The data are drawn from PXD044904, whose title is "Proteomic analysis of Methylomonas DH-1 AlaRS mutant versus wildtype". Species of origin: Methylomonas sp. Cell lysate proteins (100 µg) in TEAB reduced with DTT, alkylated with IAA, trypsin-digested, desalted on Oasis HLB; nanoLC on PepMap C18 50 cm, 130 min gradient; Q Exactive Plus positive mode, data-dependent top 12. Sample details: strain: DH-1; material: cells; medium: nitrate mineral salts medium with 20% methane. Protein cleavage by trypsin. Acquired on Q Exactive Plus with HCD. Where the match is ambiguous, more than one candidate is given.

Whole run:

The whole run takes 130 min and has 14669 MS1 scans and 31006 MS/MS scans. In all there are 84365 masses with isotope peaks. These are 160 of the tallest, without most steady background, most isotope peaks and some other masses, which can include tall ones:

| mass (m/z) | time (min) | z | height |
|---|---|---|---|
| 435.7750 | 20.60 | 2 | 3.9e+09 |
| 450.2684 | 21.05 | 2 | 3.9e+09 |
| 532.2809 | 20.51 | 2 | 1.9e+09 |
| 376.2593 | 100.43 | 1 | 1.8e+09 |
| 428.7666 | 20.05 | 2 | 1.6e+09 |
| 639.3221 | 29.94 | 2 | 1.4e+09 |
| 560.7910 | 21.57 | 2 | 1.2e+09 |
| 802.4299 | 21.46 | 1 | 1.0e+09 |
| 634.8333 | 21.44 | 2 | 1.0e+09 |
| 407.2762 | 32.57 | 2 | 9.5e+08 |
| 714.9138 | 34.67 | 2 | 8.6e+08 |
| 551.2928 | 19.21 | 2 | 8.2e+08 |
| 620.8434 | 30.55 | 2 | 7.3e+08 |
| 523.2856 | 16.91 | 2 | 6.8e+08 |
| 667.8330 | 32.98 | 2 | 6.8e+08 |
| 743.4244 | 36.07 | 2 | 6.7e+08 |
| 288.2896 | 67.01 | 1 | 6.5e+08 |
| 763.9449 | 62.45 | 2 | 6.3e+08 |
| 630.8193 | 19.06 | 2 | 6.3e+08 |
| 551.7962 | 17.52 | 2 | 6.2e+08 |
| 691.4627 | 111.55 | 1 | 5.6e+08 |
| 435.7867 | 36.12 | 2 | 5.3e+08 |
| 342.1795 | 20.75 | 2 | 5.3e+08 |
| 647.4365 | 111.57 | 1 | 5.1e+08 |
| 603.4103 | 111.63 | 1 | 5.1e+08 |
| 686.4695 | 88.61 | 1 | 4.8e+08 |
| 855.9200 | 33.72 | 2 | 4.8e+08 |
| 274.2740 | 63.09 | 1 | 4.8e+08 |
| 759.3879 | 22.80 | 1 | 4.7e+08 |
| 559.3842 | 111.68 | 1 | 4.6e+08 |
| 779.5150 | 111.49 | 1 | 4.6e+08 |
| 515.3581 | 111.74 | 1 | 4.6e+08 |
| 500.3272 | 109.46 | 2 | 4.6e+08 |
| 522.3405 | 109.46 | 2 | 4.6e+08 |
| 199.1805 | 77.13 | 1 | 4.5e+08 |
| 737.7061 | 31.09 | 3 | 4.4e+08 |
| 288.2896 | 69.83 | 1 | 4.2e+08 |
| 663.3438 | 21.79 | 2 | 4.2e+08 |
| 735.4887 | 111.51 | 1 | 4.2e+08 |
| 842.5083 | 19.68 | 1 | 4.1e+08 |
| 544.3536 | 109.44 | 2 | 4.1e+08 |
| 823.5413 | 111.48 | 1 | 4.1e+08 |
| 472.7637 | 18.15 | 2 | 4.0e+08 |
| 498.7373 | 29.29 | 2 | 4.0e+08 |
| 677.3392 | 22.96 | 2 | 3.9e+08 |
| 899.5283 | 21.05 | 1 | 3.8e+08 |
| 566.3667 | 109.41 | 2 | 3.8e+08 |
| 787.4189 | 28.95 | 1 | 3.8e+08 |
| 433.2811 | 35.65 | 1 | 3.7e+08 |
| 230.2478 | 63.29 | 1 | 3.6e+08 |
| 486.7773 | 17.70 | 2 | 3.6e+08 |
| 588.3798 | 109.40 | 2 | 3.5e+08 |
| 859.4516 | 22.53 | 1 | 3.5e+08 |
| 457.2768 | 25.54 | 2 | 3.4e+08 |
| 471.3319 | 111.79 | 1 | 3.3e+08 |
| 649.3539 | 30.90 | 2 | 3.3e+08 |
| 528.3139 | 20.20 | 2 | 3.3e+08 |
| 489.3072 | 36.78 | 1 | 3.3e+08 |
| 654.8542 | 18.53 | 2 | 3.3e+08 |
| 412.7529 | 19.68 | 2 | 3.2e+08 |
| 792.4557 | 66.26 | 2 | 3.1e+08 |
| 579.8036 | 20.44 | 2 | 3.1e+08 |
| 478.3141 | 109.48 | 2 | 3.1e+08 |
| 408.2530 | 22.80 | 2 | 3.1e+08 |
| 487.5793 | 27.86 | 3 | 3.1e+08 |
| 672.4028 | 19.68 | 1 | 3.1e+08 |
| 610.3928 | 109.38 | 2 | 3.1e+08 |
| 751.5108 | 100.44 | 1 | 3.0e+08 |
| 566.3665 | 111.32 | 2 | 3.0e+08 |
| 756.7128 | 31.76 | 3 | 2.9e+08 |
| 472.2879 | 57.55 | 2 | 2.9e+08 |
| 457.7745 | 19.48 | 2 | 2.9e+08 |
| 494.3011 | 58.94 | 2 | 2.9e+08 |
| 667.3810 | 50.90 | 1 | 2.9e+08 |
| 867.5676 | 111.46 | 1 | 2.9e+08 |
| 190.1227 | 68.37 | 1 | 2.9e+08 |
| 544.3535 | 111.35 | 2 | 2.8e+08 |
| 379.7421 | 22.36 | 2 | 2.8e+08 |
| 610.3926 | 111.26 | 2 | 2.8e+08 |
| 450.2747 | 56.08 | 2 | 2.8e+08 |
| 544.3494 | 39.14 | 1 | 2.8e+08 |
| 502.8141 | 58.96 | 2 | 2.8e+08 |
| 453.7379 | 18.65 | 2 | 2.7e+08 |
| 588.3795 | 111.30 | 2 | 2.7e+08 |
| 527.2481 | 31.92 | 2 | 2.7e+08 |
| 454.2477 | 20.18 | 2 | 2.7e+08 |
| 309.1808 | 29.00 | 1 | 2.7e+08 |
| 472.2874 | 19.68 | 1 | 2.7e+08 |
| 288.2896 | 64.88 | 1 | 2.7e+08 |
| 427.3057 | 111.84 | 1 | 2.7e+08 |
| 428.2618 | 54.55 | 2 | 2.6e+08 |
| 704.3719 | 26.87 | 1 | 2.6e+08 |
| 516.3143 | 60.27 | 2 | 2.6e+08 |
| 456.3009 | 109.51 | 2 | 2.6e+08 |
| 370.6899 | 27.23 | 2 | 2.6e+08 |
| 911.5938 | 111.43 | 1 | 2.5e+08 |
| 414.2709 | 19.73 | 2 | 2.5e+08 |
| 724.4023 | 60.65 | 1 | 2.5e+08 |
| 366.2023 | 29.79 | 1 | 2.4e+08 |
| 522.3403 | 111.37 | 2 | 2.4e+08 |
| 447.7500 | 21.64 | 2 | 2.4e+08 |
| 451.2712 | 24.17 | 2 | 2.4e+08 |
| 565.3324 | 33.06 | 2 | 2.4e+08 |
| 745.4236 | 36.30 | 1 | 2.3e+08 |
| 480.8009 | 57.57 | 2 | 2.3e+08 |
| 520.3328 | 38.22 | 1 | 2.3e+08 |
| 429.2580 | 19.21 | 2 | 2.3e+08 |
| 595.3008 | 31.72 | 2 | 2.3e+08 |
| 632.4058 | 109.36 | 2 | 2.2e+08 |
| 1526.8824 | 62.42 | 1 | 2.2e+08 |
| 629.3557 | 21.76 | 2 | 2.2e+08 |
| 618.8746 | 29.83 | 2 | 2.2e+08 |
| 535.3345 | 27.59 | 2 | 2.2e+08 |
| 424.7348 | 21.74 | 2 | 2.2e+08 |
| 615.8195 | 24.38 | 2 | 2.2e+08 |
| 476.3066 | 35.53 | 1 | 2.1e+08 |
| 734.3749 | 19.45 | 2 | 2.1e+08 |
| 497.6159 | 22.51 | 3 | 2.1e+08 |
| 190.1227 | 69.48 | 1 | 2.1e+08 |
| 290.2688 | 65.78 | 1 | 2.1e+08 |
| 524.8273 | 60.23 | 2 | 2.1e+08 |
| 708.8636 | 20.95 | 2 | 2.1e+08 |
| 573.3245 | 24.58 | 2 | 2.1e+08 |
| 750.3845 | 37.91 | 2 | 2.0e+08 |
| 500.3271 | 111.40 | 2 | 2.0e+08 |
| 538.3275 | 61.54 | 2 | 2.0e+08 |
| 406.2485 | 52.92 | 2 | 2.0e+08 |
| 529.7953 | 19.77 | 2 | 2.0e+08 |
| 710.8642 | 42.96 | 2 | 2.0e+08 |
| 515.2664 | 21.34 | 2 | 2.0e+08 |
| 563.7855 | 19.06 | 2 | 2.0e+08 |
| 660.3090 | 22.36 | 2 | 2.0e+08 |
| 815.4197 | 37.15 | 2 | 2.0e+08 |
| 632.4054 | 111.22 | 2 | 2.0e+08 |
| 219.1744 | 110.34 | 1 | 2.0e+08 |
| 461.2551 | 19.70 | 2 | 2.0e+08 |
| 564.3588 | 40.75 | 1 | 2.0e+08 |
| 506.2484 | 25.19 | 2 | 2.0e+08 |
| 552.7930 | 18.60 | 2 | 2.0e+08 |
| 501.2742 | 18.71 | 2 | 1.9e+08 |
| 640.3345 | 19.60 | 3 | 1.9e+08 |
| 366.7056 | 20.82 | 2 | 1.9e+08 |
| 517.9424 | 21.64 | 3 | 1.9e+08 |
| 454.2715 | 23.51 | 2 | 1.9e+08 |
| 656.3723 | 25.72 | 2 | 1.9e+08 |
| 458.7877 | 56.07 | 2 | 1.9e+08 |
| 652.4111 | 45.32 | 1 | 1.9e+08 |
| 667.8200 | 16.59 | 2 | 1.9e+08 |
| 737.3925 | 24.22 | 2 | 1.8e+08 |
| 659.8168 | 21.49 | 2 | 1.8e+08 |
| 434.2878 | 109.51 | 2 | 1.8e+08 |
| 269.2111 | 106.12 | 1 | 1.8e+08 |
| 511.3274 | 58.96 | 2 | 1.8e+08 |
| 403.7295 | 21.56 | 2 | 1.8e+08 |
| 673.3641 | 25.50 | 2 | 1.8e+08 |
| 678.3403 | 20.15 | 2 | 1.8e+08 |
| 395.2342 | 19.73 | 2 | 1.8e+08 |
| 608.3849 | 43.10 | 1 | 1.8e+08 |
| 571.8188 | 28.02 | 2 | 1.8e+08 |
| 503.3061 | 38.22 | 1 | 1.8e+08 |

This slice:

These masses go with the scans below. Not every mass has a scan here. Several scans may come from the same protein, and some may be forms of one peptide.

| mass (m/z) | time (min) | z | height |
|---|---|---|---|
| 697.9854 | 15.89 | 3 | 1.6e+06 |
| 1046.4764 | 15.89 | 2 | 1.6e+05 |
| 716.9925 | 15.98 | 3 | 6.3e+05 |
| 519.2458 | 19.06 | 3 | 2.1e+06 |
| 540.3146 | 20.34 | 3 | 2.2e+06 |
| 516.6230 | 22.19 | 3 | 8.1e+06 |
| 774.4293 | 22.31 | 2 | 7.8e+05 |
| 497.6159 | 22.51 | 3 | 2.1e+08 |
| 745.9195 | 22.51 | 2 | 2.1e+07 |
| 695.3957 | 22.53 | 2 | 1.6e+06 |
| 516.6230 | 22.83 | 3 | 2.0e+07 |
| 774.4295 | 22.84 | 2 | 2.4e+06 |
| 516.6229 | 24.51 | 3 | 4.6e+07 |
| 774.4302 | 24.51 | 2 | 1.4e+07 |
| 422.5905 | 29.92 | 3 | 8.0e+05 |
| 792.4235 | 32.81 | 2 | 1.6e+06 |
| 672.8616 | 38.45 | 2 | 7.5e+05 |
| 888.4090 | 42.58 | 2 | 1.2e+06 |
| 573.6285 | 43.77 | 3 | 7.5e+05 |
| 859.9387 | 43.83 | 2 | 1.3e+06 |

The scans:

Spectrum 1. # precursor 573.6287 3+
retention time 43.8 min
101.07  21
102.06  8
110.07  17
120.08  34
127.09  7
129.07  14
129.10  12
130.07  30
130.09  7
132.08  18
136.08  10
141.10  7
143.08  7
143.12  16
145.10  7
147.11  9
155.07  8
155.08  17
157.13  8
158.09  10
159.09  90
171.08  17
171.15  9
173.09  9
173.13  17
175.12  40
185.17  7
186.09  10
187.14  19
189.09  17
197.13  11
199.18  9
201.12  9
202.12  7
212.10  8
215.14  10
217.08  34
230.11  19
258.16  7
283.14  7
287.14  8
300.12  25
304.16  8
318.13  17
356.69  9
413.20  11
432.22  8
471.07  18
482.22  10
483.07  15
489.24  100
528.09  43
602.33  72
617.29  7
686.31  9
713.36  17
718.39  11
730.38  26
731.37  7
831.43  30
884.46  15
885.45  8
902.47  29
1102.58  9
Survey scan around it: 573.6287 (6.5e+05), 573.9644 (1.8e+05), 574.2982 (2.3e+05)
Peak identities:
mz,ion
175.12,y1
304.16,y2
432.22,y3
489.24,y4
602.33,y5
730.38,y6
831.43,y7
902.47,y8
1102.58,y10
217.08,b2
318.13,b3
617.29,b5
158.09,y1-NH3
287.14,y2-NH3
713.36,y6-NH3
356.69,y6-H2O(2+)
884.46,y8-H2O
885.45,y8-NH3
300.12,b3-H2O
413.20,b4-H2O
686.31,b6-H2O
189.09,a2
145.10,internal AT-CO
155.08,internal AT-H2O
173.09,internal AT
173.13,internal SI-CO
186.09,internal GQ
187.14,internal TL-CO
197.13,internal TL-H2O
201.12,internal SI
202.12,internal TQ-CO
212.10,internal TQ-H2O
215.14,internal TL
230.11,internal TQ
101.07,imm. Q
102.06,imm. E
159.09,imm. W
Interpretation: TDTLWSIATQLGQER 99%
Protein: FimV N-terminal domain-containing protein (A1356_07030, A0AA91DES4, Methylomonas koyamae)

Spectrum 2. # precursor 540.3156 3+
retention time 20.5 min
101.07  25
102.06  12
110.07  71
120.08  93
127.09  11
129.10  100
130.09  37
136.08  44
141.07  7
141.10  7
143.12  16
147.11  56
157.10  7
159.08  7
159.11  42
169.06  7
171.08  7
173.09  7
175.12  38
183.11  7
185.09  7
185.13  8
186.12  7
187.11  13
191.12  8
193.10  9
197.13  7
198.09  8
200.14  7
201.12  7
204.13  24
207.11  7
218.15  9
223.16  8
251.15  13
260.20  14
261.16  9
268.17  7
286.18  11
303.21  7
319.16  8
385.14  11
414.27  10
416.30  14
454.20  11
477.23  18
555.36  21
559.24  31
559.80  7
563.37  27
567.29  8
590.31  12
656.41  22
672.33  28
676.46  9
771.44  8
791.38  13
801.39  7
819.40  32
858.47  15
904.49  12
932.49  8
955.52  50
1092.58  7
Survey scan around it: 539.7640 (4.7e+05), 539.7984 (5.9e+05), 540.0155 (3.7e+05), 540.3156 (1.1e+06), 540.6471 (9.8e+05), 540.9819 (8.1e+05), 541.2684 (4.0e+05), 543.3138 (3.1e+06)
Peak identities:
mz,ion
175.12,y1
555.36,y5
656.41,y6
771.44,y7
858.47,y8
955.52,y9
1092.58,y10
414.27,b4
268.17,internal TAI-H2O
286.18,internal TAI
110.07,imm. H
Interpretation: KTAILHPSDTPLVAR 95%
Protein: Large ribosomal subunit protein bL35 (rpmI, A0A177MSE9, Methylomonas methanica)
Likely interfering peptide: TSQHIYAQVLSADGK, 3+, precursor 539.95. Ions: y1 147.11, y2 204.13, y3 319.16, b4 454.20, y5 477.23, b5 567.29, y6 590.31, b7 801.39

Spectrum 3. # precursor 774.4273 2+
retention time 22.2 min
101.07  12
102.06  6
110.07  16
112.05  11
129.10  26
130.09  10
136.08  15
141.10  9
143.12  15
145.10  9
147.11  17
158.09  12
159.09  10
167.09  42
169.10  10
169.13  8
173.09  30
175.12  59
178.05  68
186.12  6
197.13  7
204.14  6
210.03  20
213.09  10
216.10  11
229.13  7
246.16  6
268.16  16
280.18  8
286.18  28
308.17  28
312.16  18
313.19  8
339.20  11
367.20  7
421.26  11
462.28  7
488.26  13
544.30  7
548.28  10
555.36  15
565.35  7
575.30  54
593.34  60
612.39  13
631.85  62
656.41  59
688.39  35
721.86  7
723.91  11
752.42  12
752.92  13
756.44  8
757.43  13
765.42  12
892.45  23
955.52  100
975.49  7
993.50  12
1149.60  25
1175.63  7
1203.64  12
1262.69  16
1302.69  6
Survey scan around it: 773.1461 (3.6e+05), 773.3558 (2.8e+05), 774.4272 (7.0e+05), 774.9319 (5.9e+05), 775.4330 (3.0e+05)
Against scan 2, this peptide measures about 71.08 Da lighter. Recurring here: scan 2's y1, y5, y6 and y9.
Peak identities:
mz,ion
175.12,y1
246.16,y2
555.36,y5
656.41,y6
955.52,y9
1149.60,y10
575.30,y10(2+)
1262.69,y11
631.85,y11(2+)
688.39,y12(2+)
723.91,y13(2+)
173.09,b2
286.18,b3
593.34,b5
892.45,b8
993.50,b9
1203.64,b11
158.09,y1-NH3
229.13,y2-NH3
268.16,b3-H2O
975.49,b9-H2O
145.10,a2
565.35,a5
765.42,parent-H2O(2+)
280.18,internal LH[Carbamidomethyl]-CO
308.17,internal LH[Carbamidomethyl]
421.26,internal ILH[Carbamidomethyl]
110.07,imm. H
Interpretation: TAILH[Carbamidomethyl]PSDTPLVAR 90%
Protein: Large ribosomal subunit protein bL35 (rpmI, A0A177MSE9, Methylomonas methanica)

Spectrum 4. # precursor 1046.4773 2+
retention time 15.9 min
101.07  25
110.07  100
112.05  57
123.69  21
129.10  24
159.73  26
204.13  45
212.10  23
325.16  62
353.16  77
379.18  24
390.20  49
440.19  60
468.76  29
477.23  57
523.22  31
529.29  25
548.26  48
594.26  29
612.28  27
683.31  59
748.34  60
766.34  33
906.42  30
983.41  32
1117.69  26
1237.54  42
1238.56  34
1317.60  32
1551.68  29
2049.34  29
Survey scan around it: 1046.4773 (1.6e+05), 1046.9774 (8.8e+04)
Peak identities:
mz,ion
204.13,y2
390.20,y4
477.23,y5
548.26,y6
748.34,y8
906.42,y10
1237.54,y13
353.16,b4
440.19,b5
612.28,b7
683.31,b8
129.10,y1-H2O
523.22,b6-H2O
594.26,b7-H2O
766.34,b9-H2O
325.16,a4
110.07,imm. H
Interpretation: SGAHSTAATATTESAAEASGEGK 99%
Protein: FimV N-terminal domain-containing protein (A1356_07030, A0AA91DES4, Methylomonas koyamae)

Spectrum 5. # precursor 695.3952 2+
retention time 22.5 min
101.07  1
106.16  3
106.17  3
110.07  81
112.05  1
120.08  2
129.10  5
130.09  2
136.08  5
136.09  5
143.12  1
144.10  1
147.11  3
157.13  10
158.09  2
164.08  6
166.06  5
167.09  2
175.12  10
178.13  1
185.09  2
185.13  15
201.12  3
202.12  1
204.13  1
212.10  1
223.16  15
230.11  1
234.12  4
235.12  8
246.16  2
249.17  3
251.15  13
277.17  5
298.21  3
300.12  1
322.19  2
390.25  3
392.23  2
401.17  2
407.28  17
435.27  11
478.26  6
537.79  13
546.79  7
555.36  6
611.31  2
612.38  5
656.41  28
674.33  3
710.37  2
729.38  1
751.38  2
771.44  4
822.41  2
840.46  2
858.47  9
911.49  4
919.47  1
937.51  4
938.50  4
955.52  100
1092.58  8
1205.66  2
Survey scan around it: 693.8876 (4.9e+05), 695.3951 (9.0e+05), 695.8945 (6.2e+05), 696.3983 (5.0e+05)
Against scan 3, the neutral mass is about 158.06 Da lighter. Shared peaks include scan 3's y1, y2, y5, y6 and y9. Moved by the same mass: that scan's b5 to 435.27 (b4 here).
Peak identities:
mz,ion
175.12,y1
246.16,y2
555.36,y5
656.41,y6
771.44,y7
858.47,y8
955.52,y9
478.26,y9(2+)
1092.58,y10
546.79,y10(2+)
1205.66,y11
185.13,b2
298.21,b3
435.27,b4
158.09,y1-NH3
840.46,y8-H2O
937.51,y9-H2O
938.50,y9-NH3
537.79,y10-H2O(2+)
157.13,a2
407.28,a4
185.09,internal PS
223.16,internal LH-CO
235.12,internal HP
251.15,internal LH
300.12,internal PSD
401.17,internal PSDT
611.31,internal PSDTPL
110.07,imm. H
Interpretation: AILHPSDTPLVAR 99%
Protein: Large ribosomal subunit protein bL35 (rpmI, A0A177MSE9, Methylomonas methanica)

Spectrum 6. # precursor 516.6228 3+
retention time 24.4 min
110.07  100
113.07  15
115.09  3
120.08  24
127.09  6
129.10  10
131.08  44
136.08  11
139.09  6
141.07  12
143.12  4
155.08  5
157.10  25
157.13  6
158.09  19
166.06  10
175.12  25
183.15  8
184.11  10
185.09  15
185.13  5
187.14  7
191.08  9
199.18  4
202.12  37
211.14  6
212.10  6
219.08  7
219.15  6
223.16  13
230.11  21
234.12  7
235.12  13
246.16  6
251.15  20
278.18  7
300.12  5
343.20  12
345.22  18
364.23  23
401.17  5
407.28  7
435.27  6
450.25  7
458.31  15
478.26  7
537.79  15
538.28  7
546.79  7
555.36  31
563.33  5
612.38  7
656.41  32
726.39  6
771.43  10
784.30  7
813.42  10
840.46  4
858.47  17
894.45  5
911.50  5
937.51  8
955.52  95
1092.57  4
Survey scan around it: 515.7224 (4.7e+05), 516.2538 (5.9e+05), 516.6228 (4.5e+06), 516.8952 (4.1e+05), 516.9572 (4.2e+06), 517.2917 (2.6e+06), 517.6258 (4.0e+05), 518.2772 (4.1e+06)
Same neutral mass as scan 3, at another charge, but 2 min later. A modification may sit on another residue here, which would move the fragments between the two sites. The peaks in common include scan 3's y1, y2, y5, y6 and y9.
Peak identities:
mz,ion
175.12,y1
246.16,y2
345.22,y3
458.31,y4
555.36,y5
278.18,y5(2+)
656.41,y6
771.43,y7
858.47,y8
955.52,y9
478.26,y9(2+)
1092.57,y10
546.79,y10(2+)
230.11,b2
343.20,b3
158.09,y1-NH3
840.46,y8-H2O
937.51,y9-H2O
537.79,y10-H2O(2+)
538.28,y10-NH3(2+)
212.10,b2-H2O
131.08,a1
202.12,a2
157.10,internal PS-CO
157.13,internal AI-CO
183.15,internal PL-CO
185.09,internal PS
185.13,internal AI
211.14,internal PL
223.16,internal LH-CO
235.12,internal HP
251.15,internal LH
300.12,internal PSD
364.23,internal ILH
401.17,internal PSDT
435.27,internal AILH
110.07,imm. H
Interpretation: [Carbamidomethyl]-TAILHPSDTPLVAR 75%
Protein: Large ribosomal subunit protein bL35 (rpmI, A0A177MSE9, Methylomonas methanica), if the peptide is right

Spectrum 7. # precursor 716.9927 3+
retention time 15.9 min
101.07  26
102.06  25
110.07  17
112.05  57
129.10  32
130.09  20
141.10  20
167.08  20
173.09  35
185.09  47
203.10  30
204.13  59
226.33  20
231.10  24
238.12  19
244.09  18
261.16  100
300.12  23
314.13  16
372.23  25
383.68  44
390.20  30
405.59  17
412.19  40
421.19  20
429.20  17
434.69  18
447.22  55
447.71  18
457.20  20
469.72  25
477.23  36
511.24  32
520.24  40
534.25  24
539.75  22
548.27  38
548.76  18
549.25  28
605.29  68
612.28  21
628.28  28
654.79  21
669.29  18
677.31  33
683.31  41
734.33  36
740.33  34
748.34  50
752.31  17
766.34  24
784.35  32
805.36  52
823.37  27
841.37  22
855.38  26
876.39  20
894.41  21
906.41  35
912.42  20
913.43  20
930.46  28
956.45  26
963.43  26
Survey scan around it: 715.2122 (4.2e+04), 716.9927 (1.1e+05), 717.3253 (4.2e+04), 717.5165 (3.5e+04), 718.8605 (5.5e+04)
Peak identities:
mz,ion
204.13,y2
390.20,y4
477.23,y5
548.27,y6
677.31,y7
748.34,y8
906.41,y10
654.79,y14(2+)
669.29,b7
740.33,b8
841.37,b9
421.19,b9(2+)
912.42,b10
129.10,y1-H2O
130.09,y1-NH3
823.37,b9-H2O
412.19,b9-H2O(2+)
894.41,b10-H2O
447.71,b10-H2O(2+)
548.76,b12-H2O(2+)
244.09,internal GEG
102.06,imm. E
110.07,imm. H
913.43,b10 iso1
Interpretation: SGAH[Carbamidomethyl]STAATATTESAAEASGEGK 45%; or [Carbamidomethyl]-SGAHSTAATATTESAAEASGEGK 10%; or SGAHSTAATATTESAAEASGE[Carbamidomethyl]GK 10%; or SGAHSTAATATTESAAE[Carbamidomethyl]ASGEGK 5%
Protein: FimV N-terminal domain-containing protein (A1356_07030, A0AA91DES4, Methylomonas koyamae), if the peptide is right

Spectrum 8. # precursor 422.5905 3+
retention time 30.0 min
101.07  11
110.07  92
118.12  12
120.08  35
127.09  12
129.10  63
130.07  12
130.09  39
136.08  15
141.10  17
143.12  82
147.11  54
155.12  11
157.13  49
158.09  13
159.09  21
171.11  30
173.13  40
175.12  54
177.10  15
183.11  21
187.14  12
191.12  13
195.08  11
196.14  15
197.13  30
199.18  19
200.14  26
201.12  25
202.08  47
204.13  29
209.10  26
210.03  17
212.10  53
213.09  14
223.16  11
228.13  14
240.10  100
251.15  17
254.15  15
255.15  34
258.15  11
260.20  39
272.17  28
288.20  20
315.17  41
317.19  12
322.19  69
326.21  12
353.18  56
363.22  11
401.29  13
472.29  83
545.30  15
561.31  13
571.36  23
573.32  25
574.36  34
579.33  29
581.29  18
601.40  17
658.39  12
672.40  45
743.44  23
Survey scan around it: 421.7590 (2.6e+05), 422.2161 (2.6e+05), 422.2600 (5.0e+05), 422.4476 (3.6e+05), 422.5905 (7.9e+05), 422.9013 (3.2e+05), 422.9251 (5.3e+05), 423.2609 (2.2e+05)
Peak identities:
mz,ion
147.11,y1
260.20,y2
187.14,y3(2+)
574.36,y5
322.19,b3
579.33,b6
129.10,y1-H2O
130.09,y1-NH3
561.31,b6-H2O
157.13,a2
258.15,internal LSG
315.17,internal LSN
110.07,imm. H
Interpretation: LAHLSGLSNLIK 90%
Protein: Dihydroorotate dehydrogenase (quinone) (pyrD, A0A291IFC6, Methylomonas koyamae)

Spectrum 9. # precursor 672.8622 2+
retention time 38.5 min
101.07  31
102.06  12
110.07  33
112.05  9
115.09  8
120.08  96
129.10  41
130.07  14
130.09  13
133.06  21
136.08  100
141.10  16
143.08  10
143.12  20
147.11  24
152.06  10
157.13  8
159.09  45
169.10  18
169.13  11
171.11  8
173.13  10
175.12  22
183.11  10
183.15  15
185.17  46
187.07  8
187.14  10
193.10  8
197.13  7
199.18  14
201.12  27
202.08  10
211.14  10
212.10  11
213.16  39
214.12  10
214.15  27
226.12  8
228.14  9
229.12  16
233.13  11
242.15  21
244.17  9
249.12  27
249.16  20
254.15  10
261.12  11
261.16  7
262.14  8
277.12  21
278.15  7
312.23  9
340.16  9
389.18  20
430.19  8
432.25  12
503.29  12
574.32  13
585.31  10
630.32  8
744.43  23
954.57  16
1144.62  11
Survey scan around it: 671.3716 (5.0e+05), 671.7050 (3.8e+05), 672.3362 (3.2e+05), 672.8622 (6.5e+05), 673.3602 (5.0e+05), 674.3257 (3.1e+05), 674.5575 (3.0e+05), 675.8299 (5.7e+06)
Peak identities:
mz,ion
147.11,y1
262.14,y2
432.25,y4
503.29,y5
574.32,y6
744.43,y8
954.57,y10
277.12,b2
129.10,y1-H2O
130.09,y1-NH3
249.12,a2
242.15,internal GLA
102.06,imm. E
120.08,imm. F
Interpretation: FENPLGLAAGLDK 98%
Protein: Dihydroorotate dehydrogenase (quinone) (pyrD, A0A291IFC6, Methylomonas koyamae)

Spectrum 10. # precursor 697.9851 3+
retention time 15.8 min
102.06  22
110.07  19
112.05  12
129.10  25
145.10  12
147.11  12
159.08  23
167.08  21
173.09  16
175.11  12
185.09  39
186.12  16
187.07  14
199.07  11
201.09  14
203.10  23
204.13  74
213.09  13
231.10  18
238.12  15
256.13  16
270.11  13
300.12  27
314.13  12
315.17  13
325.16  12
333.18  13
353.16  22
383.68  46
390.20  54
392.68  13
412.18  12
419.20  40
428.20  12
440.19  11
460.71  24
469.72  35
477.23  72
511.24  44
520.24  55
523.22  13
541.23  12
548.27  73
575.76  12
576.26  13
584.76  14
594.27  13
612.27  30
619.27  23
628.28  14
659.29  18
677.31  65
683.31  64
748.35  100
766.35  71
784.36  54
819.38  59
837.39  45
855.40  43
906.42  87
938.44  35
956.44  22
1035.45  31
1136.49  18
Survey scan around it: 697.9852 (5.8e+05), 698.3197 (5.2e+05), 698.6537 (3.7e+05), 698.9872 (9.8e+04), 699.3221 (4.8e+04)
Same neutral mass as scan 4, at another charge and at about the same time. Shared peaks include scan 4's b7, b8, y2, y4, y5, y6, y8 and y10.
Peak identities:
mz,ion
147.11,y1
204.13,y2
333.18,y3
390.20,y4
477.23,y5
548.27,y6
677.31,y7
748.35,y8
819.38,y9
906.42,y10
1035.45,y11
619.27,y13(2+)
353.16,b4
440.19,b5
541.23,b6
612.27,b7
683.31,b8
784.36,b9
392.68,b9(2+)
855.40,b10
428.20,b10(2+)
956.44,b11
129.10,y1-H2O
186.12,y2-H2O
315.17,y3-H2O
659.29,y7-H2O
523.22,b6-H2O
594.27,b7-H2O
766.35,b9-H2O
383.68,b9-H2O(2+)
837.39,b10-H2O
419.20,b10-H2O(2+)
938.44,b11-H2O
469.72,b11-H2O(2+)
520.24,b12-H2O(2+)
584.76,b13-H2O(2+)
628.28,b14-H2O(2+)
325.16,a4
145.10,internal TA-CO
159.08,internal SA
173.09,internal TA
175.11,internal TT-CO
185.09,internal TT-H2O
187.07,internal GE
201.09,internal AE
203.10,internal TT
213.09,internal TE-H2O
231.10,internal TE
102.06,imm. E
110.07,imm. H
Interpretation: SGAHSTAATATTESAAEASGEGK 99%
Protein: FimV N-terminal domain-containing protein (A1356_07030, A0AA91DES4, Methylomonas koyamae)

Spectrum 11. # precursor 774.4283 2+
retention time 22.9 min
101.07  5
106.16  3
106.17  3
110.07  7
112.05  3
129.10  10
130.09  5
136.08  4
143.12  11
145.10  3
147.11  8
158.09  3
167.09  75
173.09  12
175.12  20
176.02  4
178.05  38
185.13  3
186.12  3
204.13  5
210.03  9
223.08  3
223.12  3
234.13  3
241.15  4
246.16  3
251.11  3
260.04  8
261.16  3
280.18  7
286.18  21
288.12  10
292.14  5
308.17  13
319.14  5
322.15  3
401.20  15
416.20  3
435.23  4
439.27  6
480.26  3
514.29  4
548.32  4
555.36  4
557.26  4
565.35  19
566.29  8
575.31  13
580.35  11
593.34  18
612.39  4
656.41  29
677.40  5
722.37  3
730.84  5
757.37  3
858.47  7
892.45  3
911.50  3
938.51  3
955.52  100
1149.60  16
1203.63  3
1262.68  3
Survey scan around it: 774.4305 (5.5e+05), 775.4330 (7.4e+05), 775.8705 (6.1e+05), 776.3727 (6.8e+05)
The same precursor as scan 3. Shared peaks include scan 3's y1, y2, y5, y6, y9, y10, y10(2+) and y11.
Peak identities:
mz,ion
175.12,y1
246.16,y2
555.36,y5
656.41,y6
858.47,y8
955.52,y9
1149.60,y10
575.31,y10(2+)
1262.68,y11
173.09,b2
286.18,b3
593.34,b5
892.45,b8
1203.63,b11
158.09,y1-NH3
145.10,a2
565.35,a5
185.13,internal AI
280.18,internal LH[Carbamidomethyl]-CO
292.14,internal H[Carbamidomethyl]P
308.17,internal LH[Carbamidomethyl]
110.07,imm. H
Interpretation: TAILH[Carbamidomethyl]PSDTPLVAR 90%
Protein: Large ribosomal subunit protein bL35 (rpmI, A0A177MSE9, Methylomonas methanica)

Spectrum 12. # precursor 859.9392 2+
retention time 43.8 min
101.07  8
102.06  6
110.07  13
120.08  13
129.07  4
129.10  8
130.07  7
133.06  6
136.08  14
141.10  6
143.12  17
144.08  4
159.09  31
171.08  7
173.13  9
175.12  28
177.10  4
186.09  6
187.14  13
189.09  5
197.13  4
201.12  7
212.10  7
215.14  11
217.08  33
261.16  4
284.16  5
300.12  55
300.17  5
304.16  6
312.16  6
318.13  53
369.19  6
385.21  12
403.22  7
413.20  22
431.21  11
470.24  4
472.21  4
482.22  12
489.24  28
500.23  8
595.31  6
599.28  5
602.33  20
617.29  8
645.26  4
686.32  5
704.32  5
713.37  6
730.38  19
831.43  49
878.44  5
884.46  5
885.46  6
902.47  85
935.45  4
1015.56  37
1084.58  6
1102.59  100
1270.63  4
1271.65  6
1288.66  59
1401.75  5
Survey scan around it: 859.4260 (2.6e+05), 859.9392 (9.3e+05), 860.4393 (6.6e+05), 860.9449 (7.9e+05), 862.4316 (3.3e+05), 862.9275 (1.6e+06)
Same neutral mass as scan 1, at another charge and at about the same time. The peaks in common include that scan's y1, y2, y4, y5, y6, y7, y8 and y10.
Peak identities:
mz,ion
175.12,y1
304.16,y2
489.24,y4
602.33,y5
730.38,y6
831.43,y7
902.47,y8
1015.56,y9
1102.59,y10
1288.66,y11
1401.75,y12
217.08,b2
318.13,b3
431.21,b4
617.29,b5
704.32,b6
472.21,y4-NH3
884.46,y8-H2O
1084.58,y10-H2O
1271.65,y11-NH3
300.12,b3-H2O
413.20,b4-H2O
599.28,b5-H2O
686.32,b6-H2O
1270.63,b12-NH3
189.09,a2
403.22,a4
173.13,internal SI-CO
186.09,internal GQ
187.14,internal TL-CO
197.13,internal TL-H2O
201.12,internal SI
215.14,internal TL
300.17,internal LW
101.07,imm. Q
102.06,imm. E
159.09,imm. W
Interpretation: TDTLWSIATQLGQER 99%
Protein: FimV N-terminal domain-containing protein (A1356_07030, A0AA91DES4, Methylomonas koyamae)

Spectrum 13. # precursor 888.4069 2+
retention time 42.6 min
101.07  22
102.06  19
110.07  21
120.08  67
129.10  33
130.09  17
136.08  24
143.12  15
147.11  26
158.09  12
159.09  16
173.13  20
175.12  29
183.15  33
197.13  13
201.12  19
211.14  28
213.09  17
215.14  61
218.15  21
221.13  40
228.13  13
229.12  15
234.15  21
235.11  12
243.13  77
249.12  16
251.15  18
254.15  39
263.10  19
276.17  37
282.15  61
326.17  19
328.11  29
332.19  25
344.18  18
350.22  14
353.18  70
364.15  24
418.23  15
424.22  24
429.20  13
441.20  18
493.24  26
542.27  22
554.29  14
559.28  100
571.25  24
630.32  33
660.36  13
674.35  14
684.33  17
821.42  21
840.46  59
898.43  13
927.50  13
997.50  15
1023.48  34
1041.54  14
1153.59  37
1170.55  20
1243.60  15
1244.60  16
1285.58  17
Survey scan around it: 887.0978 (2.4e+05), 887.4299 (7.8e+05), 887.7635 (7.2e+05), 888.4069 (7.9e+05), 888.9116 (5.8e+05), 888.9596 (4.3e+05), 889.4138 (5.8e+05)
Peak identities:
mz,ion
147.11,y1
218.15,y2
332.19,y3
674.35,y6
821.42,y7
1023.48,y9
1170.55,y10
1285.58,y11
243.13,b2
344.18,b3
129.10,y1-H2O
130.09,y1-NH3
201.12,y2-NH3
326.17,b3-H2O
215.14,a2
364.15,internal TFD
102.06,imm. E
120.08,imm. F
Interpretation: LETFDFSDFDNLNAK 99%
Protein: FimV N-terminal domain-containing protein (A1356_07030, A0AA91DES4, Methylomonas koyamae)

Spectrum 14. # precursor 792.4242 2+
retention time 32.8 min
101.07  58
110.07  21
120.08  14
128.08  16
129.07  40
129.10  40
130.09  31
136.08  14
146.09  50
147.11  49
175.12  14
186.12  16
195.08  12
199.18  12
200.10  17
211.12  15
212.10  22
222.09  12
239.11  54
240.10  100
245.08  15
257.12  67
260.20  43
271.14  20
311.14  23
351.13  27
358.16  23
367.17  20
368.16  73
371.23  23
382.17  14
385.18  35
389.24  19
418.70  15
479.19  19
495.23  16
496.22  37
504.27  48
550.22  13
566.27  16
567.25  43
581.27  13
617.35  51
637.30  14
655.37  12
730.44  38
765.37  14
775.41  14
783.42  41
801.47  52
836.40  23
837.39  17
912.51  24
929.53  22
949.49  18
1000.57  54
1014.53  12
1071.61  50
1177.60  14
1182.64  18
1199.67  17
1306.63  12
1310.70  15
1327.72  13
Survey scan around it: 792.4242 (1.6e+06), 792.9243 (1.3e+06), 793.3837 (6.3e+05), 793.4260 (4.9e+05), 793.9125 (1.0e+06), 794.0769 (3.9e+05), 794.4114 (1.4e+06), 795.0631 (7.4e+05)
Peak identities:
mz,ion
147.11,y1
260.20,y2
389.24,y3
504.27,y4
617.35,y5
730.44,y6
801.47,y7
929.53,y8
1000.57,y9
1071.61,y10
1199.67,y11
1327.72,y12
257.12,b2
385.18,b3
129.10,y1-H2O
130.09,y1-NH3
371.23,y3-H2O
912.51,y8-NH3
1182.64,y11-NH3
1310.70,y12-NH3
239.11,b2-H2O
240.10,b2-NH3
367.17,b3-H2O
368.16,b3-NH3
495.23,b4-H2O
496.22,b4-NH3
566.27,b5-H2O
567.25,b5-NH3
637.30,b6-H2O
765.37,b7-H2O
836.40,b8-H2O
837.39,b8-NH3
949.49,b9-H2O
1177.60,b11-H2O
1306.63,b12-H2O
101.07,a1
783.42,parent-H2O(2+)
200.10,internal QA
245.08,internal DE
271.14,internal QAA
358.16,internal LDE
Interpretation: QQQQAAQALLDELK 99%
Protein: FimV N-terminal domain-containing protein (A1356_07030, A0AA91DES4, Methylomonas koyamae)

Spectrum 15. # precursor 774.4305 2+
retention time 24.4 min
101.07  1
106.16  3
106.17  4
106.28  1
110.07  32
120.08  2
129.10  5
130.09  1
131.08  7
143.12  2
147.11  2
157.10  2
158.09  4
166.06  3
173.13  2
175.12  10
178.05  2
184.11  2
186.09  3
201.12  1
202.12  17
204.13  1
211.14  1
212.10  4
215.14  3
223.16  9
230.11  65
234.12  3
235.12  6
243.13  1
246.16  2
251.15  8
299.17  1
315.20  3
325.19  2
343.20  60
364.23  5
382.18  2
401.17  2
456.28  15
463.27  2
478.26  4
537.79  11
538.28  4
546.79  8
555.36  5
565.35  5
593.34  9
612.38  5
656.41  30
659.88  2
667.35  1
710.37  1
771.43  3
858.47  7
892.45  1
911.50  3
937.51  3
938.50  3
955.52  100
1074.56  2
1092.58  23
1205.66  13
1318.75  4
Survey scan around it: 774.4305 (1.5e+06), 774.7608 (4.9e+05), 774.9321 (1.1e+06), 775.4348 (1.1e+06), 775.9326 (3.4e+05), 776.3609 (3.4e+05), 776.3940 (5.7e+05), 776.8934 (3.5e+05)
Same precursor as scan 11, but 2 min later. A modification may sit on another residue here, which would move the fragments between the two sites. Recurring here: that scan's b5, b8, y1, y2, y5, y6, y8 and y9.
Peak identities:
mz,ion
175.12,y1
246.16,y2
555.36,y5
656.41,y6
771.43,y7
858.47,y8
955.52,y9
478.26,y9(2+)
1092.58,y10
546.79,y10(2+)
1205.66,y11
1318.75,y12
659.88,y12(2+)
230.11,b2
343.20,b3
456.28,b4
593.34,b5
892.45,b8
158.09,y1-NH3
937.51,y9-H2O
938.50,y9-NH3
1074.56,y10-H2O
537.79,y10-H2O(2+)
538.28,y10-NH3(2+)
212.10,b2-H2O
325.19,b3-H2O
131.08,a1
202.12,a2
315.20,a3
565.35,a5
211.14,internal PL
223.16,internal LH-CO
235.12,internal HP
251.15,internal LH
364.23,internal ILH
401.17,internal PSDT
110.07,imm. H
Interpretation: [Carbamidomethyl]-TAILHPSDTPLVAR 75%
Protein: Large ribosomal subunit protein bL35 (rpmI, A0A177MSE9, Methylomonas methanica), if the peptide is right

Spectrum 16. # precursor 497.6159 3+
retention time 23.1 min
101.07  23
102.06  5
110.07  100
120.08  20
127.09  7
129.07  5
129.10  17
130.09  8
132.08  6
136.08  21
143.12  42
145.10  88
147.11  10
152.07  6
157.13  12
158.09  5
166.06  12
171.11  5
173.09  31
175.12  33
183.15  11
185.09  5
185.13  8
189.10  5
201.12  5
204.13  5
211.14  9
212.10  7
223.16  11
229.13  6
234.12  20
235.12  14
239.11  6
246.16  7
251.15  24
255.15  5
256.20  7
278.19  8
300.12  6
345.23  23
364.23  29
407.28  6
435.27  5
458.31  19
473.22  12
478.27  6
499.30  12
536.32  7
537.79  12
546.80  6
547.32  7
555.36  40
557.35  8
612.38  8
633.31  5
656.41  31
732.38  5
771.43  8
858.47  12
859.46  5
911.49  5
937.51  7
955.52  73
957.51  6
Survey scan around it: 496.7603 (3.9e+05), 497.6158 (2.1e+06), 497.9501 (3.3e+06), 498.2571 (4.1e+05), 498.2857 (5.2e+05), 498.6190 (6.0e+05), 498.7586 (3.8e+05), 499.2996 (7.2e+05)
Relative to scan 3, this peptide measures about 57.01 Da lighter. Shared peaks include scan 3's b2, y1, y2, y5, y6 and y9. Shifted by that mass, divided by the ion's charge: scan 3's b5 to 536.32, y10(2+) to 546.80.
Peak identities:
mz,ion
175.12,y1
246.16,y2
345.23,y3
458.31,y4
555.36,y5
278.19,y5(2+)
656.41,y6
771.43,y7
858.47,y8
955.52,y9
478.27,y9(2+)
546.80,y10(2+)
173.09,b2
536.32,b5
158.09,y1-NH3
229.13,y2-NH3
937.51,y9-H2O
537.79,y10-H2O(2+)
145.10,a2
143.12,internal VA-CO
157.13,internal AI-CO
171.11,internal VA
183.15,internal PL-CO
185.09,internal PS
185.13,internal AI
211.14,internal PL
223.16,internal LH-CO
235.12,internal HP
251.15,internal LH
300.12,internal PSD
364.23,internal ILH
435.27,internal AILH
110.07,imm. H
Interpretation: TAILHPSDTPLVAR 99%
Protein: Large ribosomal subunit protein bL35 (rpmI, A0A177MSE9, Methylomonas methanica)

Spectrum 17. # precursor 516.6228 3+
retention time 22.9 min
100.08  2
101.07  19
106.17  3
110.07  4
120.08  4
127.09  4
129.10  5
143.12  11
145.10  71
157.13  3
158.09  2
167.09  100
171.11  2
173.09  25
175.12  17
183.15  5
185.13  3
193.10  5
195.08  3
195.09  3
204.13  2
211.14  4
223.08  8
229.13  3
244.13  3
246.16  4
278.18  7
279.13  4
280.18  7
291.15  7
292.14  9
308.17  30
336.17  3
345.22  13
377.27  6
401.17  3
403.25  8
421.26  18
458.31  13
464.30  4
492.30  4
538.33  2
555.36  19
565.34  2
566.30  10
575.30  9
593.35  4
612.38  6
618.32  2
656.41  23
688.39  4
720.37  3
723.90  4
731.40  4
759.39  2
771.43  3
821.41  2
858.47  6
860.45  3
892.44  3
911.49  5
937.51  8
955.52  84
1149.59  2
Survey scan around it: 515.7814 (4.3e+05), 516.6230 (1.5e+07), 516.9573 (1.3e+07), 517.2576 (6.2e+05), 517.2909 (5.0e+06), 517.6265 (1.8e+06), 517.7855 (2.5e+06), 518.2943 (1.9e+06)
The same neutral mass as scan 11, at another charge and at about the same time. The peaks in common include scan 11's b8, y1, y2, y5, y6, y8, y9 and y10(2+).
Peak identities:
mz,ion
175.12,y1
246.16,y2
345.22,y3
458.31,y4
555.36,y5
278.18,y5(2+)
656.41,y6
771.43,y7
858.47,y8
955.52,y9
575.30,y10(2+)
688.39,y12(2+)
723.90,y13(2+)
173.09,b2
593.35,b5
892.44,b8
158.09,y1-NH3
229.13,y2-NH3
538.33,y5-NH3
937.51,y9-H2O
566.30,y10-H2O(2+)
145.10,a2
565.34,a5
143.12,internal VA-CO
157.13,internal AI-CO
171.11,internal VA
183.15,internal PL-CO
185.13,internal AI
211.14,internal PL
280.18,internal LH[Carbamidomethyl]-CO
292.14,internal H[Carbamidomethyl]P
308.17,internal LH[Carbamidomethyl]
401.17,internal PSDT
421.26,internal ILH[Carbamidomethyl]
492.30,internal AILH[Carbamidomethyl]
110.07,imm. H
Interpretation: TAILH[Carbamidomethyl]PSDTPLVAR 90%
Protein: Large ribosomal subunit protein bL35 (rpmI, A0A177MSE9, Methylomonas methanica)

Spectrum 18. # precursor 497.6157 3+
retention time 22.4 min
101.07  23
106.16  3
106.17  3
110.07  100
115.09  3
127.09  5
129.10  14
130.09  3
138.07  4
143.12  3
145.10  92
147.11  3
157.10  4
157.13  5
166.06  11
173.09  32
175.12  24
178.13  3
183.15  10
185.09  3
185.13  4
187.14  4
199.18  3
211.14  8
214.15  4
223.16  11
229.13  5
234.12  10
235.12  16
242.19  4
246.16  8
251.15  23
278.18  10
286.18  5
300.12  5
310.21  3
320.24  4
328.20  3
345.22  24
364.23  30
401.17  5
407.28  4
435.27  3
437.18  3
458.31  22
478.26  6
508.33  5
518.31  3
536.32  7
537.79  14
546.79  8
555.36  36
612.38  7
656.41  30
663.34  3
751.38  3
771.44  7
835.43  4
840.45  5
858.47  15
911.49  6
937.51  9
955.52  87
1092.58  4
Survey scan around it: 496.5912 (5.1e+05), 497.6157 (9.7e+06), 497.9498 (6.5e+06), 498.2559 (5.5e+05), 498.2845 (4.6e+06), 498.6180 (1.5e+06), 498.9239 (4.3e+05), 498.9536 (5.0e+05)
The same precursor as scan 16. Recurring here: that scan's y5, y5(2+), y6, y7, y8, y9, y9(2+) and y10(2+).
Peak identities:
mz,ion
175.12,y1
246.16,y2
345.22,y3
458.31,y4
555.36,y5
278.18,y5(2+)
656.41,y6
771.44,y7
858.47,y8
955.52,y9
478.26,y9(2+)
1092.58,y10
546.79,y10(2+)
173.09,b2
286.18,b3
536.32,b5
835.43,b8
229.13,y2-NH3
328.20,y3-NH3
840.45,y8-H2O
937.51,y9-H2O
537.79,y10-H2O(2+)
518.31,b5-H2O
145.10,a2
508.33,a5
157.10,internal PS-CO
157.13,internal AI-CO
183.15,internal PL-CO
185.09,internal PS
185.13,internal AI
211.14,internal PL
223.16,internal LH-CO
235.12,internal HP
251.15,internal LH
300.12,internal PSD
310.21,internal PLV
364.23,internal ILH
401.17,internal PSDT
435.27,internal AILH
437.18,internal HPSD
110.07,imm. H
Interpretation: TAILHPSDTPLVAR 99%
Protein: Large ribosomal subunit protein bL35 (rpmI, A0A177MSE9, Methylomonas methanica)

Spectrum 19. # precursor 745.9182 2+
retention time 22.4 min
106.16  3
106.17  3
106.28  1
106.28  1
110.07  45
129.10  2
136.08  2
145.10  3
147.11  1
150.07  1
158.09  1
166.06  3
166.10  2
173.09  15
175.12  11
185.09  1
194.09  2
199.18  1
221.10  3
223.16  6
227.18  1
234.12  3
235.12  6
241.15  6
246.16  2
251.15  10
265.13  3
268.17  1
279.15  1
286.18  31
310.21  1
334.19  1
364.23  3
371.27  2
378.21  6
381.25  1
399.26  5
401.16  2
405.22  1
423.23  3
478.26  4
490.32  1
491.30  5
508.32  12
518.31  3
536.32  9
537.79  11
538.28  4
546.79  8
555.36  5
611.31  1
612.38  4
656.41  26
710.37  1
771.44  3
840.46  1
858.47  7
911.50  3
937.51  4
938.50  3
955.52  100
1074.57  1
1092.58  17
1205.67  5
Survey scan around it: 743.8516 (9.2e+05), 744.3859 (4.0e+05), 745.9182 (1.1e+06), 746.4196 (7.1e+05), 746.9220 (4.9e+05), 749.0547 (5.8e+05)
Same neutral mass as scan 18, in a different charge state and at about the same time. Shared peaks include that scan's y5, y6, y7, y8, y9, y9(2+), y10 and y10(2+).
Peak identities:
mz,ion
175.12,y1
246.16,y2
555.36,y5
656.41,y6
771.44,y7
858.47,y8
955.52,y9
478.26,y9(2+)
1092.58,y10
546.79,y10(2+)
1205.67,y11
173.09,b2
286.18,b3
399.26,b4
536.32,b5
158.09,y1-NH3
840.46,y8-H2O
937.51,y9-H2O
938.50,y9-NH3
1074.57,y10-H2O
537.79,y10-H2O(2+)
538.28,y10-NH3(2+)
268.17,b3-H2O
381.25,b4-H2O
518.31,b5-H2O
145.10,a2
371.27,a4
508.32,a5
185.09,internal PS
199.18,internal IL-CO
223.16,internal LH-CO
227.18,internal IL
235.12,internal HP
251.15,internal LH
310.21,internal PLV
364.23,internal ILH
401.16,internal PSDT
611.31,internal PSDTPL
110.07,imm. H
Interpretation: TAILHPSDTPLVAR 99%
Protein: Large ribosomal subunit protein bL35 (rpmI, A0A177MSE9, Methylomonas methanica)

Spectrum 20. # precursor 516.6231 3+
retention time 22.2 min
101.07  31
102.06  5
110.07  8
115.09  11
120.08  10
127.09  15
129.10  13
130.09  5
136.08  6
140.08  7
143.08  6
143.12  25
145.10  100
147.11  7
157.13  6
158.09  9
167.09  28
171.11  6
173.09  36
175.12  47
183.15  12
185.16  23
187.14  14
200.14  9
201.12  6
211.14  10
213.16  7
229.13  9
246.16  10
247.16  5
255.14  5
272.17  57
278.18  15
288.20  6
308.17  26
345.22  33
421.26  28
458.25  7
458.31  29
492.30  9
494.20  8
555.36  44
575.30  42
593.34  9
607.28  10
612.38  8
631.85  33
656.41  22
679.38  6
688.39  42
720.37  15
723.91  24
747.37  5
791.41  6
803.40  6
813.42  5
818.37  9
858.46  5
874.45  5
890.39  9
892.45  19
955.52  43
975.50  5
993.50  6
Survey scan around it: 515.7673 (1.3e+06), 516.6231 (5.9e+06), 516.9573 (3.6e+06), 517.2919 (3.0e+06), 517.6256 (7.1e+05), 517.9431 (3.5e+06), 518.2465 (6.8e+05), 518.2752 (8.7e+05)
Same precursor as scan 17. Shared peaks include that scan's y5, y5(2+), y6, y8, y9, y10(2+), y12(2+) and y13(2+).
Peak identities:
mz,ion
175.12,y1
246.16,y2
345.22,y3
458.31,y4
555.36,y5
278.18,y5(2+)
656.41,y6
858.46,y8
955.52,y9
575.30,y10(2+)
631.85,y11(2+)
688.39,y12(2+)
723.91,y13(2+)
173.09,b2
593.34,b5
892.45,b8
993.50,b9
158.09,y1-NH3
229.13,y2-NH3
679.38,y12-H2O(2+)
874.45,b8-H2O
145.10,a2
143.12,internal VA-CO
171.11,internal VA
183.15,internal PL-CO
185.16,internal LV-CO
211.14,internal PL
213.16,internal LV
308.17,internal LH[Carbamidomethyl]
421.26,internal ILH[Carbamidomethyl]
494.20,internal H[Carbamidomethyl]PSD
110.07,imm. H
Interpretation: TAILH[Carbamidomethyl]PSDTPLVAR 90%
Protein: Large ribosomal subunit protein bL35 (rpmI, A0A177MSE9, Methylomonas methanica)

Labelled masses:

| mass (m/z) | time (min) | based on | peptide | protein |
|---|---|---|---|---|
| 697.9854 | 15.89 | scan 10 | SGAHSTAATATTESAAEASGEGK | FimV N-terminal domain-containing protein (A0AA91DES4) |
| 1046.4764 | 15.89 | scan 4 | SGAHSTAATATTESAAEASGEGK | FimV N-terminal domain-containing protein (A0AA91DES4) |
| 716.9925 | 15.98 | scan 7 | SGAH[Carbamidomethyl]STAATATTESAAEASGEGK (only a guess) | FimV N-terminal domain-containing protein (A0AA91DES4), if the peptide is right |
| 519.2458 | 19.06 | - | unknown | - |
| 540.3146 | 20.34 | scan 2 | KTAILHPSDTPLVAR | rpmI |
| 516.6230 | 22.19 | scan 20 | TAILH[Carbamidomethyl]PSDTPLVAR | rpmI |
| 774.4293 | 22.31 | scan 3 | TAILH[Carbamidomethyl]PSDTPLVAR | rpmI |
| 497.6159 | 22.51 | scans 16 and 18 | TAILHPSDTPLVAR | rpmI |
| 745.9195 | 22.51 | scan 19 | TAILHPSDTPLVAR | rpmI |
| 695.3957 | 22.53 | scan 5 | AILHPSDTPLVAR | rpmI |
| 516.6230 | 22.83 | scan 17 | TAILH[Carbamidomethyl]PSDTPLVAR | rpmI |
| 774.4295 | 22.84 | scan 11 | TAILH[Carbamidomethyl]PSDTPLVAR | rpmI |
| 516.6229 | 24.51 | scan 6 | [Carbamidomethyl]-TAILHPSDTPLVAR (uncertain) | rpmI, if the peptide is right |
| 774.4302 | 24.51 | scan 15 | [Carbamidomethyl]-TAILHPSDTPLVAR (uncertain) | rpmI, if the peptide is right |
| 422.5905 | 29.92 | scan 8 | LAHLSGLSNLIK | pyrD |
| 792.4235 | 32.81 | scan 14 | QQQQAAQALLDELK | FimV N-terminal domain-containing protein (A0AA91DES4) |
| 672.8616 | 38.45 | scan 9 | FENPLGLAAGLDK | pyrD |
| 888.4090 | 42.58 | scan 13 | LETFDFSDFDNLNAK | FimV N-terminal domain-containing protein (A0AA91DES4) |
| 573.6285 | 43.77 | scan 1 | TDTLWSIATQLGQER | FimV N-terminal domain-containing protein (A0AA91DES4) |
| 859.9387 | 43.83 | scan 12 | TDTLWSIATQLGQER | FimV N-terminal domain-containing protein (A0AA91DES4) |

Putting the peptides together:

- Scans 1, 4, 10, 12, 13 and 14: 4 peptides of FimV N-terminal domain-containing protein (A1356_07030, A0AA91DES4, Methylomonas koyamae). These scans cover residues 196-210, 302-324, 874-888 and 969-982 of its 982 residues. Scan 7 may belong here too.
- Scans 2, 3, 5, 11, 16, 17, 18, 19 and 20: 3 peptides of Large ribosomal subunit protein bL35 (rpmI, A0A177MSE9, Methylomonas methanica). These scans cover residues 46-60 of its 65 residues. Scans 6 and 15 may belong here too.
- Scans 8 and 9: 2 peptides of Dihydroorotate dehydrogenase (quinone) (pyrD, A0A291IFC6, Methylomonas koyamae). These scans cover residues 29-40 and 55-67 of its 347 residues.